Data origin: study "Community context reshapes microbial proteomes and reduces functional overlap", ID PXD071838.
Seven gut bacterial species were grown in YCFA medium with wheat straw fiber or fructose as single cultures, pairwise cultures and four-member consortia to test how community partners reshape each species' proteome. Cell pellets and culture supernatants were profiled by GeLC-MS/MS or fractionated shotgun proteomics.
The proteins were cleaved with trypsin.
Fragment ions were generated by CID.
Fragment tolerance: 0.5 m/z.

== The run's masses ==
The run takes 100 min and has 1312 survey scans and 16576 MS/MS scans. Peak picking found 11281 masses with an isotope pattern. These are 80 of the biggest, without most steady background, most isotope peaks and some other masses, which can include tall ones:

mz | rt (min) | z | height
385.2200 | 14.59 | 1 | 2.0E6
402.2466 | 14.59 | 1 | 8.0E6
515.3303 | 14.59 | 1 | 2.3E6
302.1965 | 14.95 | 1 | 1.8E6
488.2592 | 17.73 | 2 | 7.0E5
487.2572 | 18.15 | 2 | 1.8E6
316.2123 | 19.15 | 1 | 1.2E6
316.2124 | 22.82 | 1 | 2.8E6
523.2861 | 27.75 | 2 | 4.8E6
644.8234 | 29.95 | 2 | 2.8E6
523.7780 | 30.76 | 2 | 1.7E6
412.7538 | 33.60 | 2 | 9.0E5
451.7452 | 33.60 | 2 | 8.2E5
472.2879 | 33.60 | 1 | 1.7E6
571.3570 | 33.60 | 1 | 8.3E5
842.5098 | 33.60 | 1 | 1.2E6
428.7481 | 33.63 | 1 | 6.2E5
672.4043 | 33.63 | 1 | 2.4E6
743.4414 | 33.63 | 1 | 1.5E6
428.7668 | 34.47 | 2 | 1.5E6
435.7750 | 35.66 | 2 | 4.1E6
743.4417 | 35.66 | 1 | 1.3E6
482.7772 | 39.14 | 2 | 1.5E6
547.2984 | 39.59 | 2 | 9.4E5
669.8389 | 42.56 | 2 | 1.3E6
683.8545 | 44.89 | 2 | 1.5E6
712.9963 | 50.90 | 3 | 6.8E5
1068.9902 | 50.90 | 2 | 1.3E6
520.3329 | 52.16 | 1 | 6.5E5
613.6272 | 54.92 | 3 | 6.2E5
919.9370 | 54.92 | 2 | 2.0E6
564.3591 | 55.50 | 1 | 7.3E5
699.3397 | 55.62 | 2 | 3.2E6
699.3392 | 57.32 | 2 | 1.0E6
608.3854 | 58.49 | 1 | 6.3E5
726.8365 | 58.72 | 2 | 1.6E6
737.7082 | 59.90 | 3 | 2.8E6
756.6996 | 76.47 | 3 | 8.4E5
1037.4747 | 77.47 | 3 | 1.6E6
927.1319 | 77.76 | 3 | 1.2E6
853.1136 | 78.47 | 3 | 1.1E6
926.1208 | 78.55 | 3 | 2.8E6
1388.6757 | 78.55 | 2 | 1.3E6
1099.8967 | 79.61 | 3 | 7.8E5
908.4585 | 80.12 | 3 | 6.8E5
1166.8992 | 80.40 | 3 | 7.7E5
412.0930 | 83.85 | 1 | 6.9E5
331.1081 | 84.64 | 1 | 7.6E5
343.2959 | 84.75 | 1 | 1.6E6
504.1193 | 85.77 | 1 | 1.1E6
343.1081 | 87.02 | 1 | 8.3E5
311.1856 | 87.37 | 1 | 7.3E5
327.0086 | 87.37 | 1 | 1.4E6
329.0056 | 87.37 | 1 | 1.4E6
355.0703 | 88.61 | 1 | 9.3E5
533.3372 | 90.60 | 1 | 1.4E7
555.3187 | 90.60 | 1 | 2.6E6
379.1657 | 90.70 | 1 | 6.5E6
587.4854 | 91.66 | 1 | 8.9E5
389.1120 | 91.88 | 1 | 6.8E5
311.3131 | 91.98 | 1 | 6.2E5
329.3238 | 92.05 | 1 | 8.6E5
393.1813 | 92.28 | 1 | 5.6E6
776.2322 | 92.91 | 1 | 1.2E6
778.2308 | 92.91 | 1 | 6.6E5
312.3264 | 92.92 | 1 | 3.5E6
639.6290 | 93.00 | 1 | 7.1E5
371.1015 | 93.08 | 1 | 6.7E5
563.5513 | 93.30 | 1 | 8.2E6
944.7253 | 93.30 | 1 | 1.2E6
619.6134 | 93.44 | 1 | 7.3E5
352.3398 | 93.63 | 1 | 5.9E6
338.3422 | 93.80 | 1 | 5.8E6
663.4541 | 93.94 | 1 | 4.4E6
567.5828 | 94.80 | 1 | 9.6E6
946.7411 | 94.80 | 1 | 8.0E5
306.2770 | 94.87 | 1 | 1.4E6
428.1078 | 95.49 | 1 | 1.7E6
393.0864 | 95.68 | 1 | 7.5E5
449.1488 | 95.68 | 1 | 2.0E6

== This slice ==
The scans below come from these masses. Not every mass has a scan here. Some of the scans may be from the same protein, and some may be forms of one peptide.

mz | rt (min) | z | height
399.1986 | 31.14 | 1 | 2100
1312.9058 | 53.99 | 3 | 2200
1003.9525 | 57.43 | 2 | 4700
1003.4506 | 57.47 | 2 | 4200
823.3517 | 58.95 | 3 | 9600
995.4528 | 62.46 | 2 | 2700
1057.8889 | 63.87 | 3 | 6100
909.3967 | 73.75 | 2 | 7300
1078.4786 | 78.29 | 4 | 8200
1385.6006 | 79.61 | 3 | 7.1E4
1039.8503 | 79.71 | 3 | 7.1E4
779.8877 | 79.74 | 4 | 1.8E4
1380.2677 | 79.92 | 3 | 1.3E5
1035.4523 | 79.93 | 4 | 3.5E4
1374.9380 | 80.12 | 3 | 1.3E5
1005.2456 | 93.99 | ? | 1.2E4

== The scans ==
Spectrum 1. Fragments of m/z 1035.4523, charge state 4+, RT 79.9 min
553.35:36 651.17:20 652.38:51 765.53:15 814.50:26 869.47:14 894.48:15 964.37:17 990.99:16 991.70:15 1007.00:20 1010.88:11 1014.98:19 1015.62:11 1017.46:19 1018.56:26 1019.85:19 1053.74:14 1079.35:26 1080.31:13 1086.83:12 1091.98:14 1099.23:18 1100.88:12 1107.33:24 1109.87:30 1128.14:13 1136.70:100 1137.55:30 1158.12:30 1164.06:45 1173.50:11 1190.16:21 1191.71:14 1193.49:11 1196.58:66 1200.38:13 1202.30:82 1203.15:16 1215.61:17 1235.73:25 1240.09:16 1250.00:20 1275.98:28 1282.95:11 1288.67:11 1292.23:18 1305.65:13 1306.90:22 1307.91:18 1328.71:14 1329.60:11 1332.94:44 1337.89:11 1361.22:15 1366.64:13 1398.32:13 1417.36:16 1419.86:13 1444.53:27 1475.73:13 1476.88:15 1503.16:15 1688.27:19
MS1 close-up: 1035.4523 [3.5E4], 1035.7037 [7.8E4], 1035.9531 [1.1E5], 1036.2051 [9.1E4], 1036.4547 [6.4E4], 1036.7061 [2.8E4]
Sequence: DMQYLYNDGDLFNFMDTESYEQIAVNQEIVGDSM(+15.99)K - very high, 99%
From: Elongation factor P (efp, A0A1M5TSD0, Butyrivibrio fibrisolvens)
Peak labels:
553.35: y5
652.38: y6
765.53: y7
814.50: b6
894.48: y8
964.37: y17++
1079.35: y19++
1107.33: b18++
1136.70: y10 or y20++
1202.30: y21++
1215.61: b10
1235.73: y11
1275.98: y22++
1328.71: b11
1329.60: b11 M+1
1332.94: y23++
1417.36: b23++
1419.86: y13
1475.73: b12
1476.88: b12 M+1

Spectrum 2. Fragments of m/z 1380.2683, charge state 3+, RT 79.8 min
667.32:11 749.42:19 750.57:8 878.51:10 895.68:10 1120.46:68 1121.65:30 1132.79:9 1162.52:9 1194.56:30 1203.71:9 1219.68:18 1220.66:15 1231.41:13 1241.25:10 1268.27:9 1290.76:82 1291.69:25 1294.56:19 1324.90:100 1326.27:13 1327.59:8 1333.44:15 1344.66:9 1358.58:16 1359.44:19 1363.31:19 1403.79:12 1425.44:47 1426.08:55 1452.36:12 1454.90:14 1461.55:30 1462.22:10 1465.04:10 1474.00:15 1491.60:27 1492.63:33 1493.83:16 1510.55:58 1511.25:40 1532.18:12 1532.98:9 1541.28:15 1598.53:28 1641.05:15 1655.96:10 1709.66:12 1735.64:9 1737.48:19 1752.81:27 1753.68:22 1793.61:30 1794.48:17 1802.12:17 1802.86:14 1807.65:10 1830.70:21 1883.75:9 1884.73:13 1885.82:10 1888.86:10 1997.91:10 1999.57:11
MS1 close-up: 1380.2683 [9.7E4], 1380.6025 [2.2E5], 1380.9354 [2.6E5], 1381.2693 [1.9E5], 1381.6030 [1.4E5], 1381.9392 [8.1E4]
Sequence: DM(+15.99)QYLYNDGDLFNFMDTESYEQIAVNQEIVGDSMK - high, 90%
From: Elongation factor P (efp, A0A1M5TSD0, Butyrivibrio fibrisolvens)
Peak labels:
667.32: b5
749.42: y7
750.57: y7 M+1
878.51: y8
1120.46: y10
1121.65: y10 M+1
1219.68: y11
1220.66: y11 M+1
1231.41: b10
1290.76: y12
1291.69: y12 M+1
1324.90: y23++
1327.59: b11-NH3
1344.66: b11
1403.79: y13
1425.44: b23++
1454.90: y25++
1491.60: b12
1510.55: b25++
1598.53: y28++
1752.81: b14
1753.68: b14 M+1
1793.61: y31++
1802.12: b30++
1883.75: b15
1884.73: b15 M+1

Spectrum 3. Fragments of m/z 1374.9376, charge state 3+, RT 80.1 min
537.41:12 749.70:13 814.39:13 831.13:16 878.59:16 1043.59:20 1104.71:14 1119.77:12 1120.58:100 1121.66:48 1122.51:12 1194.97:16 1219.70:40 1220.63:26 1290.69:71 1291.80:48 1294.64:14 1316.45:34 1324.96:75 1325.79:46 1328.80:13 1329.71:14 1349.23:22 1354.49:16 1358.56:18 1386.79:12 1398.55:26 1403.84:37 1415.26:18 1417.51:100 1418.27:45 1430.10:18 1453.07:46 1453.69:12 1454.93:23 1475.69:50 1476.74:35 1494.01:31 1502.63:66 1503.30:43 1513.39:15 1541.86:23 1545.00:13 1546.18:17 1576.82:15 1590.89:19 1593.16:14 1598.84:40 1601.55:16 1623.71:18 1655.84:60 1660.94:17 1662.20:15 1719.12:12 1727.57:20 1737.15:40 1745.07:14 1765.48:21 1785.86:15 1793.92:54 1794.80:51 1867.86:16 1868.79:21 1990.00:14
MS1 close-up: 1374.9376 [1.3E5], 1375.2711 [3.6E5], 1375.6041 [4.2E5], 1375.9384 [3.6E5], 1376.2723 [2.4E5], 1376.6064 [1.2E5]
Compared with scan 1, this peptide measures about 15.99 Da lighter. The peaks in common include that scan's b6, b12 and b23++. Shifted by that mass, divided by the ion's charge: scan 1's y5 to 537.41, y8 to 878.59, y11 to 1219.70, y13 to 1403.84, y23++ to 1324.96.
Sequence: DMQYLYNDGDLFNFMDTESYEQIAVNQEIVGDSMK - high, 90%
From: Elongation factor P (efp, A0A1M5TSD0, Butyrivibrio fibrisolvens)
Peak labels:
537.41: y5
814.39: b6
831.13: y15++
878.59: y8
1043.59: b8
1119.77: y20-H2O++
1120.58: y10
1121.66: y10 M+1
1219.70: y11
1220.63: y11 M+1
1290.69: y12
1291.80: y12 M+1
1324.96: y23++
1386.79: y13-NH3
1398.55: y24++
1403.84: y13
1417.51: b23++
1453.07: b24++
1454.93: y25++
1475.69: b12
1476.74: b12 M+1
1502.63: b25++
1660.94: y15
1737.15: y30++
1867.86: b15
1868.79: b15 M+1

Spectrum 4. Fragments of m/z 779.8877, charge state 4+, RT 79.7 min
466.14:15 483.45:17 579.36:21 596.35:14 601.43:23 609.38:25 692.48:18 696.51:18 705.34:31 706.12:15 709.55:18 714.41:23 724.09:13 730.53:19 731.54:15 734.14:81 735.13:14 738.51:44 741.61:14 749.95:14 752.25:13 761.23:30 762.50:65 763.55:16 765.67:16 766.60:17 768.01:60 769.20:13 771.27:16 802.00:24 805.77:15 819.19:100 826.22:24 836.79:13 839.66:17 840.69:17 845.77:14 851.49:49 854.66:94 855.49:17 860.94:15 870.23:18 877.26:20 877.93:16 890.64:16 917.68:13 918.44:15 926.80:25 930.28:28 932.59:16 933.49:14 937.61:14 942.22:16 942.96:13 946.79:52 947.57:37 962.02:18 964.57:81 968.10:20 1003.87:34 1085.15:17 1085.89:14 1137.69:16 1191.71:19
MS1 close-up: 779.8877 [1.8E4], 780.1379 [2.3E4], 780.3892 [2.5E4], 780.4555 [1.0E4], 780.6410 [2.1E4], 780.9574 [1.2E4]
Sequence: SEIASLLSFYLNAAGIGSYTLSGDNYPHR - high, 90%
From: Alpha-galactosidase (SAMN02745229_01879, A0A1M5Z0V3, Butyrivibrio fibrisolvens)
Peak labels:
601.43: b6
705.34: y12++ or b13++
714.41: b7
734.14: y13++
819.19: y15++
826.22: b16++
854.66: b17++ or y16++
946.79: y18++
1003.87: y19++
1085.15: y20++

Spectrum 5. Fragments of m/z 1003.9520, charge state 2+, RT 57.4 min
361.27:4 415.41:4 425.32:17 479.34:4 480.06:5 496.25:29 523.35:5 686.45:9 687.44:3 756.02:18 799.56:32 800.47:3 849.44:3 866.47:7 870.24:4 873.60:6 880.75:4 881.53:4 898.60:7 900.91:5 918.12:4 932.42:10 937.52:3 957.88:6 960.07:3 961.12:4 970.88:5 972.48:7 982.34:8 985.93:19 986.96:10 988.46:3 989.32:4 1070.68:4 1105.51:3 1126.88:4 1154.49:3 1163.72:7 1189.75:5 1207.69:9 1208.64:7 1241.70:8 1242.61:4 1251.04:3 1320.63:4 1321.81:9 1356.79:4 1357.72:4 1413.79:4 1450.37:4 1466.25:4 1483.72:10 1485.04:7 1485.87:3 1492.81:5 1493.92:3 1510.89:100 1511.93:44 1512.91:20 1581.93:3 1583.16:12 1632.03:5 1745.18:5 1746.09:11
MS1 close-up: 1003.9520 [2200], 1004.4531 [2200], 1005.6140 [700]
Sequence: NM(+15.99)YAPGDGNTAVLYFDGGK with an M+1 precursor - very high, 99%
From: Uncharacterized protein, pyridoxamine 5'-phosphate oxidase (PNPOx-like) family (SAMN02745229_01933, A0A1M5Z341, Butyrivibrio fibrisolvens)
Peak labels:
425.32: b3
479.34: b4-NH3
496.25: b4
523.35: y5
686.45: y6
687.44: y6 M+1
756.02: y15++
799.56: y7
800.47: y7 M+1
898.60: y8
1070.68: y10
1189.75: b12-H2O
1207.69: b12
1208.64: b12 M+1
1241.70: y12
1242.61: y12 M+1
1320.63: b13
1356.79: y13
1357.72: y13 M+1
1413.79: y14
1483.72: b14
1492.81: y15-H2O
1510.89: y15
1511.93: y15 M+1
1581.93: y16

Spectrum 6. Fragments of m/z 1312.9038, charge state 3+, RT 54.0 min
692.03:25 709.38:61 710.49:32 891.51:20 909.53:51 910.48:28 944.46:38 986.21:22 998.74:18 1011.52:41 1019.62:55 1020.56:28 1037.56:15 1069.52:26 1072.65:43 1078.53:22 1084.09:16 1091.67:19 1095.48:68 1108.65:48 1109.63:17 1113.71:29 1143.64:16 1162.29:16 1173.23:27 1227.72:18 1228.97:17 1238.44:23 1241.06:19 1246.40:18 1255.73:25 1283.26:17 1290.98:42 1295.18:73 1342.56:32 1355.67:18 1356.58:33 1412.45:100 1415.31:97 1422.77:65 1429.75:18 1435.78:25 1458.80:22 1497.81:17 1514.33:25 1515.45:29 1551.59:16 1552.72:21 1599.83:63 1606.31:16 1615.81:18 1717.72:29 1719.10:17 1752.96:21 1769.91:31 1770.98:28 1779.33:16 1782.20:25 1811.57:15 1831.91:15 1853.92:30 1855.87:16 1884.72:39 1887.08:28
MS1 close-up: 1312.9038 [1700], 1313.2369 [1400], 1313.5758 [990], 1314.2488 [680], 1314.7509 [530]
Sequence: KEQEAVEDALNENEAVN(+0.98)EAATEENAEAQAEGSEDSSK - low, 40%; KEQEAVEDALNEN(+0.98)EAVNEAATEENAEAQAEGSEDSSK - very low, 30%; KEQEAVEDALNENEAVNEAATEENAEAQAEGSEDSSK with an M+1 precursor - very low, 5%; something unlisted - very low, 25%
From: Protein GrpE (grpE, A0A1M5Z9D3, Butyrivibrio fibrisolvens), if the peptide is right
Peak labels (first sequence):
709.38: y7
710.49: y7 M+1
891.51: y9-H2O or y17++
909.53: y9
910.48: y9 M+1
998.74: b18-H2O++
1037.56: y10
1078.53: b20++
1108.65: y11
1109.63: y11 M+1
1113.71: b10
1227.72: b11
1290.98: y25++
1355.67: y26++
1356.58: b12
1412.45: y27++
1415.31: b26++
1422.77: y14
1551.59: y15
1599.83: b14
1752.96: b16-NH3
1769.91: b16
1770.98: b16 M+1
1884.72: b17
1887.08: b36-H2O++

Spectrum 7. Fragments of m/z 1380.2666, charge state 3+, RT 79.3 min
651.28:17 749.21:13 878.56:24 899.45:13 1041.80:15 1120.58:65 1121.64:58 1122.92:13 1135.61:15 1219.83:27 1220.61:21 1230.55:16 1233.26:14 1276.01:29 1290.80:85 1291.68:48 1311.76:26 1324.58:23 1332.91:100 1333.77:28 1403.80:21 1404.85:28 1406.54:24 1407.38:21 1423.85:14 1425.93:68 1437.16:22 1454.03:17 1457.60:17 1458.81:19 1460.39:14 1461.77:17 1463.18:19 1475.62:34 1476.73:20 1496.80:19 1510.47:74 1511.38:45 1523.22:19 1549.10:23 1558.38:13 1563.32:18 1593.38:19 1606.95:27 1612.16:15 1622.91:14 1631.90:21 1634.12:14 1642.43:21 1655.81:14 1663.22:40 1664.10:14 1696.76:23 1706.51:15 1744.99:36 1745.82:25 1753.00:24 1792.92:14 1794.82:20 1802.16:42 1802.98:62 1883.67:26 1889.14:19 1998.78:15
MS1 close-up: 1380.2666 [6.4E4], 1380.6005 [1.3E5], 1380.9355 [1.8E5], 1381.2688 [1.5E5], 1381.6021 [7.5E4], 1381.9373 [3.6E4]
The same neutral mass as scan 1, at another charge. A modification may sit on another residue here, which would move the fragments between the two sites. The peaks in common include scan 1's b12, y22++ and y23++.
Sequence: DMQYLYNDGDLFNFM(+15.99)DTESYEQIAVNQEIVGDSMK - high, 90%
From: Elongation factor P (efp, A0A1M5TSD0, Butyrivibrio fibrisolvens)
Peak labels:
651.28: b5
878.56: y8
1120.58: y10
1121.64: y10 M+1
1219.83: y11
1276.01: y22++
1290.80: y12
1291.68: y12 M+1
1332.91: y23++
1403.80: y13
1406.54: y24++
1457.60: b12-H2O
1475.62: b12
1476.73: b12 M+1
1510.47: b25++
1549.10: y27++
1558.38: b26-H2O++
1663.22: y29++
1744.99: y30++
1802.16: b30++
1998.78: b16

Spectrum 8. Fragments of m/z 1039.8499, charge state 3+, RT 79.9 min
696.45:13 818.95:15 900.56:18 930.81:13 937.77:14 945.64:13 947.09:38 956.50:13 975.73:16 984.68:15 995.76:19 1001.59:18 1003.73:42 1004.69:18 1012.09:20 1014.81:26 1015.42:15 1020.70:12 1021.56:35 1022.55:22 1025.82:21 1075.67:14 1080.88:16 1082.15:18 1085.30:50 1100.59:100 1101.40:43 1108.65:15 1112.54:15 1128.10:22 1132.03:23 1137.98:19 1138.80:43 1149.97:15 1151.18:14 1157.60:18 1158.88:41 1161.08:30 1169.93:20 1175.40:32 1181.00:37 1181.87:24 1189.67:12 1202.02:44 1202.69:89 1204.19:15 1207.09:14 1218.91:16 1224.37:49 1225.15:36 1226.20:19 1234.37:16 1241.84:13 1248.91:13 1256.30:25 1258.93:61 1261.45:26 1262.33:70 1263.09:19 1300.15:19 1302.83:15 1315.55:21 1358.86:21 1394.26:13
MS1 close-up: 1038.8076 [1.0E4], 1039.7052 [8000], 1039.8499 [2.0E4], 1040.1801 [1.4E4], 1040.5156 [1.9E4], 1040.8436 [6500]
Sequence: SEIASLLSFYLNAAGIGSYTLSGDNYPHR with an M+1 precursor - high, 90%
From: Alpha-galactosidase (SAMN02745229_01879, A0A1M5Z0V3, Butyrivibrio fibrisolvens)
Peak labels:
818.95: y15++
947.09: y18++
1003.73: y19++
1085.30: y20++
1158.88: b23++ or y21++
1202.02: y22++
1258.93: y23++
1315.55: y24++
1358.86: y25++
1394.26: y26++ or b27-H2O++

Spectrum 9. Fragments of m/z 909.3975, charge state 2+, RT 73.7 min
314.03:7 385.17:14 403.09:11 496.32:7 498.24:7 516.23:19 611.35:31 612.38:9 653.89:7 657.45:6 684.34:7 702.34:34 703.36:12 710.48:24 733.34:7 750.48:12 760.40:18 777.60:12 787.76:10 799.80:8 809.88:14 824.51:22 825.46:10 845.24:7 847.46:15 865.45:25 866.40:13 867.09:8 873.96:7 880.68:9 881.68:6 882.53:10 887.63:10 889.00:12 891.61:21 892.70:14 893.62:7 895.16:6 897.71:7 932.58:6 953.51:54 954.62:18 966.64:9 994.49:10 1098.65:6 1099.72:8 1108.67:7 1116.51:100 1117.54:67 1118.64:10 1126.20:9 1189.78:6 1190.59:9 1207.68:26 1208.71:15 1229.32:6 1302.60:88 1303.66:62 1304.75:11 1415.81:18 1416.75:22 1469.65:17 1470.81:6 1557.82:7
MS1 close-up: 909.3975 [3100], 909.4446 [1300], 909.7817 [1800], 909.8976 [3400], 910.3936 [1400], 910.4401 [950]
Sequence: DESALWYENVDFSDK - very high, 99%
From: Alpha-galactosidase (SAMN02745229_01879, A0A1M5Z0V3, Butyrivibrio fibrisolvens)
Peak labels:
314.03: b3-H2O
385.17: b4-H2O
403.09: b4
496.32: y4
498.24: b5-H2O
516.23: b5
611.35: y5
612.38: y5 M+1
684.34: b6-H2O
702.34: b6
703.36: b6 M+1
710.48: y6
787.76: y13++
824.51: y7
825.46: y7 M+1
847.46: b7-H2O
865.45: b7
866.40: b7 M+1
953.51: y8
954.62: y8 M+1
994.49: b8
1098.65: y9-H2O
1108.67: b9
1116.51: y9
1117.54: y9 M+1
1190.59: b10-NH3
1207.68: b10
1208.71: b10 M+1
1302.60: y10
1303.66: y10 M+1
1415.81: y11
1469.65: b12
1470.81: b12 M+1

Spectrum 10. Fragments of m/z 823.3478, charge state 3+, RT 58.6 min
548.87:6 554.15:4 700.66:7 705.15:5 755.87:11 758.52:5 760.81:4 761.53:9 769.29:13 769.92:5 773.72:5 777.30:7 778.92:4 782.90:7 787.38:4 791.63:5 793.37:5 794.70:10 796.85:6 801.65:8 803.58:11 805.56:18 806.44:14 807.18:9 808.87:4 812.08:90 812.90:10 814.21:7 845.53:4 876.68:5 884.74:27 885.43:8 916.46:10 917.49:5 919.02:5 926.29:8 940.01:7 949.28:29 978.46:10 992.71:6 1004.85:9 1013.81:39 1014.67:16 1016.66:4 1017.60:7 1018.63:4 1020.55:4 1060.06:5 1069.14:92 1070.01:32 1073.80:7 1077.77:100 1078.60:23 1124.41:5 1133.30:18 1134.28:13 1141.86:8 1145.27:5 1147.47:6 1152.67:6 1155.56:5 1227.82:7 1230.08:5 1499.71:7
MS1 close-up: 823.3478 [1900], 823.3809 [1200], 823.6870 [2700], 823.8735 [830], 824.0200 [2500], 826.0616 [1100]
Sequence: WQQEEDDANEAHVSEYGWFK - high, 90%
From: Alpha-galactosidase (SAMN02745229_01879, A0A1M5Z0V3, Butyrivibrio fibrisolvens)
Peak labels:
554.15: b4-H2O
761.53: y19+++
769.29: y13++
884.74: y15++ or b15++
916.46: y7
917.49: y7 M+1
949.28: y16++
1013.81: y17++
1077.77: y18++
1141.86: y19++

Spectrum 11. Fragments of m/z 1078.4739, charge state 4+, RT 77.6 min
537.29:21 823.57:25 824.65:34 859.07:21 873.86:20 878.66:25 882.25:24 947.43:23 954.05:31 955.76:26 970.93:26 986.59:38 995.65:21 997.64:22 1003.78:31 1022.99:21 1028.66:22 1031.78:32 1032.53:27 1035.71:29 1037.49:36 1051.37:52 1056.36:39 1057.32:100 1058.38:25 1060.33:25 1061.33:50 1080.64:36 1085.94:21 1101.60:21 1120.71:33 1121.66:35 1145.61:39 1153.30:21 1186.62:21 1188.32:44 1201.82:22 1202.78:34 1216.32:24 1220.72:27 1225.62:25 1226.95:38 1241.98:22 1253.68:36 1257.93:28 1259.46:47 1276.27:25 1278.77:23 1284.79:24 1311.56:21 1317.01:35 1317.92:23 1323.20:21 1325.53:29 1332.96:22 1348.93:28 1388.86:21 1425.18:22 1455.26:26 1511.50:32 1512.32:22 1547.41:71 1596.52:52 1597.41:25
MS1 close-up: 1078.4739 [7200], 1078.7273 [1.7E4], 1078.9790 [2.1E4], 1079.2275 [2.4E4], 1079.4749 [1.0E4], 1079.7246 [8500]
Compared with scan 2, this peptide measures about 172.08 Da heavier. Recurring here: scan 2's y8 and y10. Shifted by that mass, divided by the ion's charge: that scan's b23++ to 1511.50 (b24++ here), b25++ to 1596.52 (b26++ here).
Sequence: RDM(+15.99)QYLYNDGDLFNFM(+15.99)DTESYEQIAVNQEIVGDSMK - high, 90%
From: Elongation factor P (efp, A0A1M5TSD0, Butyrivibrio fibrisolvens)
Peak labels:
537.29: y5
823.57: b6
824.65: b13++
878.66: y8
986.59: b7
1028.66: b16++
1085.94: b17++
1120.71: y10
1332.96: y23++
1511.50: b24++
1596.52: b26++

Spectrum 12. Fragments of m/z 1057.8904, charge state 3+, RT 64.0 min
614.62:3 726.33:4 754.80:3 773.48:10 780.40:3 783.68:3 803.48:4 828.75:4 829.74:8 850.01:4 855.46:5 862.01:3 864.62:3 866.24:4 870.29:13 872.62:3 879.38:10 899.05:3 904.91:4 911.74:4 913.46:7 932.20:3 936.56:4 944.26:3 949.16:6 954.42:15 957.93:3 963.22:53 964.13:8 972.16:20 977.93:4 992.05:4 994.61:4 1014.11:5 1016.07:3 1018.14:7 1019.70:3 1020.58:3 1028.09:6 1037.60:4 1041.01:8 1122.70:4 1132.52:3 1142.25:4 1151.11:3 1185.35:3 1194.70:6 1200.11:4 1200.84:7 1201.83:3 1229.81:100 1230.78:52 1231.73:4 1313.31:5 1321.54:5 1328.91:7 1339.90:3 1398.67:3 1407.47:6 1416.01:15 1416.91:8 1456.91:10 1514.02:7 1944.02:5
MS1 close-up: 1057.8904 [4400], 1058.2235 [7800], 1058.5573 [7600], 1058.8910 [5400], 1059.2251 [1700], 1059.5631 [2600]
Sequence: GDTATGATKPATVETGAQVSVPLFVNQGDVIK - high, 90%
From: Elongation factor P (efp, A0A1M5TSD0, Butyrivibrio fibrisolvens)
Peak labels:
773.48: y7
803.48: b9
829.74: b18++
870.29: b19-H2O++
872.62: y8
879.38: b19++
936.56: y18++
954.42: b11-NH3
963.22: b21-H2O++
972.16: b21++
1019.70: y9
1185.35: y23++
1229.81: y11
1230.78: y11 M+1
1321.54: b27++
1328.91: y12
1407.47: b29++
1416.01: y13
1416.91: y13 M+1
1456.91: b30++

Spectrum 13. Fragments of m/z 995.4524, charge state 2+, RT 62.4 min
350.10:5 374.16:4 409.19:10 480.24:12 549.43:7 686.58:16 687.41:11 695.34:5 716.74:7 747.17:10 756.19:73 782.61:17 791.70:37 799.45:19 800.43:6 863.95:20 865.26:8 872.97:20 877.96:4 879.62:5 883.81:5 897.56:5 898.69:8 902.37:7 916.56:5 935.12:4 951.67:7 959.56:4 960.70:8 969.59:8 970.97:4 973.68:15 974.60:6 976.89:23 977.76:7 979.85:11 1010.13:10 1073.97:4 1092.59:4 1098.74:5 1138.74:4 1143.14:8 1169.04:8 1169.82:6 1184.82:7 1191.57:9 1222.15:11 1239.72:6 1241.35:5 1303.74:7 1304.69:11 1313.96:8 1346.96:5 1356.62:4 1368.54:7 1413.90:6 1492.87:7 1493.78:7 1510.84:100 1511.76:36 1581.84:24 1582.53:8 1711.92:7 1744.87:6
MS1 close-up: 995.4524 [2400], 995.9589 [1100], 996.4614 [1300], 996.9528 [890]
Sequence: NMYAPGDGNTAVLYFDGGK - very high, 99%
From: Uncharacterized protein, pyridoxamine 5'-phosphate oxidase (PNPOx-like) family (SAMN02745229_01933, A0A1M5Z341, Butyrivibrio fibrisolvens)
Peak labels:
409.19: b3
480.24: b4
549.43: a5
686.58: y6
747.17: y15-H2O++
756.19: y15++
782.61: y16-H2O++
791.70: y16++
799.45: y7
800.43: y7 M+1
863.95: y17-H2O++
872.97: y17++
898.69: y8
902.37: b9-H2O
951.67: y9-H2O
969.59: y9
1092.59: b11
1184.82: y11
1191.57: b12
1304.69: b13
1356.62: y13
1492.87: y15-H2O
1493.78: y15-NH3
1510.84: y15
1511.76: y15 M+1
1581.84: y16
1711.92: b16-H2O
1744.87: y17

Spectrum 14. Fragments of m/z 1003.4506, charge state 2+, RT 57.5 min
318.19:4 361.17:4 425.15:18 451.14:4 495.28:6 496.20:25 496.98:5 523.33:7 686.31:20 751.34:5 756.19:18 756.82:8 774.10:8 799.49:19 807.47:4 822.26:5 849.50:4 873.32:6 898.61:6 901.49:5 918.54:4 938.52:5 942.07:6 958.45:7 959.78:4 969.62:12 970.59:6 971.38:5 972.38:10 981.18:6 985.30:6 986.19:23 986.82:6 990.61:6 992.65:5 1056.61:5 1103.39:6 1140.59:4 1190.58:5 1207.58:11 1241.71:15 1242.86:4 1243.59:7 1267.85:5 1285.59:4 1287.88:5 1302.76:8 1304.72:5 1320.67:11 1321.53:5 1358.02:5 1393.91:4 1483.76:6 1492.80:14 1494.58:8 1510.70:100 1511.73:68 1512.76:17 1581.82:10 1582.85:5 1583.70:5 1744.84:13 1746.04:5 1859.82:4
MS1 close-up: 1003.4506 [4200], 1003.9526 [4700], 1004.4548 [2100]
Compared with scan 13, this peptide measures about 16.00 Da heavier. The peaks in common include scan 13's y6, y7, y8, y9, y15, y15++, y16 and y17. Moved by the same mass: that scan's b3 to 425.15, b4 to 496.20, b12 to 1207.58, b13 to 1320.67.
Sequence: NM(+15.99)YAPGDGNTAVLYFDGGK - very high, 99%
From: Uncharacterized protein, pyridoxamine 5'-phosphate oxidase (PNPOx-like) family (SAMN02745229_01933, A0A1M5Z341, Butyrivibrio fibrisolvens)
Peak labels:
425.15: b3
496.20: b4
523.33: y5
686.31: y6
756.19: y15++
799.49: y7
822.26: b8
898.61: y8
918.54: b9-H2O
969.62: y9
970.59: y9 M+1
1190.58: b12-NH3
1207.58: b12
1241.71: y12
1242.86: y12 M+1
1302.76: b13-H2O
1320.67: b13
1321.53: b13 M+1
1483.76: b14
1492.80: y15-H2O
1510.70: y15
1511.73: y15 M+1
1581.82: y16
1582.85: y16 M+1
1744.84: y17
1746.04: y17 M+1
1859.82: b18

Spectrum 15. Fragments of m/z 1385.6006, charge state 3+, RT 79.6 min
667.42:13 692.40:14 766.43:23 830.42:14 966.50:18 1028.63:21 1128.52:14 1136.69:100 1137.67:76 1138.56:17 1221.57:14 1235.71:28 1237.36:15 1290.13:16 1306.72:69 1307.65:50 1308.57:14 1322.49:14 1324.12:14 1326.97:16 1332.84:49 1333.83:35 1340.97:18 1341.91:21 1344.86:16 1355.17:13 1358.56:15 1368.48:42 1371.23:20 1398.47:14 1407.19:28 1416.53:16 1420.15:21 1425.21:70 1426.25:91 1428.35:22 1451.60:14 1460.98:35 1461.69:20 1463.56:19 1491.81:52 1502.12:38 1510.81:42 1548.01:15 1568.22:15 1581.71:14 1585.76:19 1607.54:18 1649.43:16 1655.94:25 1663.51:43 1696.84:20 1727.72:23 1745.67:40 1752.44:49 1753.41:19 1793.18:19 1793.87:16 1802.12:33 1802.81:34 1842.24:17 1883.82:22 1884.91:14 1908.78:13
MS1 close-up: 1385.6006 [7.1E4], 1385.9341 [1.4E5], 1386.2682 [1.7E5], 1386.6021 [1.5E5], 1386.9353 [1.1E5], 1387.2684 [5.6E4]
Compared with scan 2, the neutral mass is about 16.00 Da heavier. The peaks in common include scan 2's b5, b12, b15, b23++ and b30++. Moved by the same mass, divided by the ion's charge: that scan's y11 to 1235.71, y12 to 1306.72, y23++ to 1332.84.
Sequence: DM(+15.99)QYLYNDGDLFNFMDTESYEQIAVNQEIVGDSM(+15.99)K - high, 90%
From: Elongation factor P (efp, A0A1M5TSD0, Butyrivibrio fibrisolvens)
Peak labels:
667.42: b5
830.42: b6
1028.63: y18++
1136.69: y10 or y20++
1235.71: y11
1306.72: y12
1307.65: y12 M+1
1332.84: y23++
1368.48: b22++
1425.21: b23++
1460.98: b24++
1491.81: b12
1548.01: y14
1663.51: y29++
1752.44: b29++
1802.12: b30++
1883.82: b15
1884.91: b15 M+1

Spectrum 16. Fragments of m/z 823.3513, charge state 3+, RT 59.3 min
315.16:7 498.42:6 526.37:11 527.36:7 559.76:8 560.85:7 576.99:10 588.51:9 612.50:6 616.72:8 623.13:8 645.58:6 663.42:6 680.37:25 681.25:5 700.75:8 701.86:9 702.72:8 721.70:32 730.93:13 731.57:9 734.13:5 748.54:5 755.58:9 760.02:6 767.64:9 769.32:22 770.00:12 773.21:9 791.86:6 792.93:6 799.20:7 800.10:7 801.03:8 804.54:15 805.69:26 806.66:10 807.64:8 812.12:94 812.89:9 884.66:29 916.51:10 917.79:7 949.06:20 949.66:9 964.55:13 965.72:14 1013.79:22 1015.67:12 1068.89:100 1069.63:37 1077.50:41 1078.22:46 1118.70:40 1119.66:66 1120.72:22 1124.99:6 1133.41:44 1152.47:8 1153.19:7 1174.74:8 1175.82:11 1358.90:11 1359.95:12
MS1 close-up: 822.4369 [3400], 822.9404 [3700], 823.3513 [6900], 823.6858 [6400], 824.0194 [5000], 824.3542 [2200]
The same precursor as scan 10. Recurring here: scan 10's y7, y13++, y16++, y17++ and y18++.
Sequence: WQQEEDDANEAHVSEYGWFK - very high, 99%
From: Alpha-galactosidase (SAMN02745229_01879, A0A1M5Z0V3, Butyrivibrio fibrisolvens)
Peak labels:
315.16: b2
576.99: y9++
612.50: y10++
623.13: b10++
734.13: y12++
769.32: y13++
799.20: b6-NH3
884.66: y15++ or b15++
916.51: y7
949.06: y16++
1013.79: y17++
1015.67: y8
1077.50: y18++
1152.47: y9

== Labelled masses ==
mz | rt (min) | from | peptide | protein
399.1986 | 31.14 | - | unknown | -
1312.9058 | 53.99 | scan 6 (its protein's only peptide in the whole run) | KEQEAVEDALNENEAVN(+0.98)EAATEENAEAQAEGSEDSSK (only a guess) | grpE, if the peptide is right (rests on one peptide)
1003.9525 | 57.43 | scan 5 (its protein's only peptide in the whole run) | NM(+15.99)YAPGDGNTAVLYFDGGK with an M+1 precursor | Uncharacterized protein, pyridoxamine 5'-phosphate oxidase (PNPOx-like) family (A0A1M5Z341) (rests on one peptide)
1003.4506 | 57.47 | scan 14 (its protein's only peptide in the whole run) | NM(+15.99)YAPGDGNTAVLYFDGGK | Uncharacterized protein, pyridoxamine 5'-phosphate oxidase (PNPOx-like) family (A0A1M5Z341) (rests on one peptide)
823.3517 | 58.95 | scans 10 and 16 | WQQEEDDANEAHVSEYGWFK | Alpha-galactosidase (A0A1M5Z0V3)
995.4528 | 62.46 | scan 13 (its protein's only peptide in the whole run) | NMYAPGDGNTAVLYFDGGK | Uncharacterized protein, pyridoxamine 5'-phosphate oxidase (PNPOx-like) family (A0A1M5Z341) (rests on one peptide)
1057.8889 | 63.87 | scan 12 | GDTATGATKPATVETGAQVSVPLFVNQGDVIK | efp
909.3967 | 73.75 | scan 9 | DESALWYENVDFSDK | Alpha-galactosidase (A0A1M5Z0V3)
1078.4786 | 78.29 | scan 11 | RDM(+15.99)QYLYNDGDLFNFM(+15.99)DTESYEQIAVNQEIVGDSMK | efp
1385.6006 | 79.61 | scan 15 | DM(+15.99)QYLYNDGDLFNFMDTESYEQIAVNQEIVGDSM(+15.99)K | efp
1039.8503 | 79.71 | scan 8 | SEIASLLSFYLNAAGIGSYTLSGDNYPHR with an M+1 precursor | Alpha-galactosidase (A0A1M5Z0V3)
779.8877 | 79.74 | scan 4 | SEIASLLSFYLNAAGIGSYTLSGDNYPHR | Alpha-galactosidase (A0A1M5Z0V3)
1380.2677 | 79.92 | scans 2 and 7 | DM(+15.99)QYLYNDGDLFNFMDTESYEQIAVNQEIVGDSMK | efp
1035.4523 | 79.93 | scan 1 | DMQYLYNDGDLFNFMDTESYEQIAVNQEIVGDSM(+15.99)K | efp
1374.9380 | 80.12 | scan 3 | DMQYLYNDGDLFNFMDTESYEQIAVNQEIVGDSMK | efp
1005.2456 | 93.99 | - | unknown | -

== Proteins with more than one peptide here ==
- Scans 1, 2, 3, 7, 11, 12 and 15: 3 peptides of Elongation factor P (efp, A0A1M5TSD0, Butyrivibrio fibrisolvens). These scans cover residues 68-103 and 142-173 of its 185 residues.
- Scans 4, 8, 9, 10 and 16: 3 peptides of Alpha-galactosidase (SAMN02745229_01879, A0A1M5Z0V3, Butyrivibrio fibrisolvens). These scans cover residues 91-119, 157-176 and 223-237 of its 328 residues.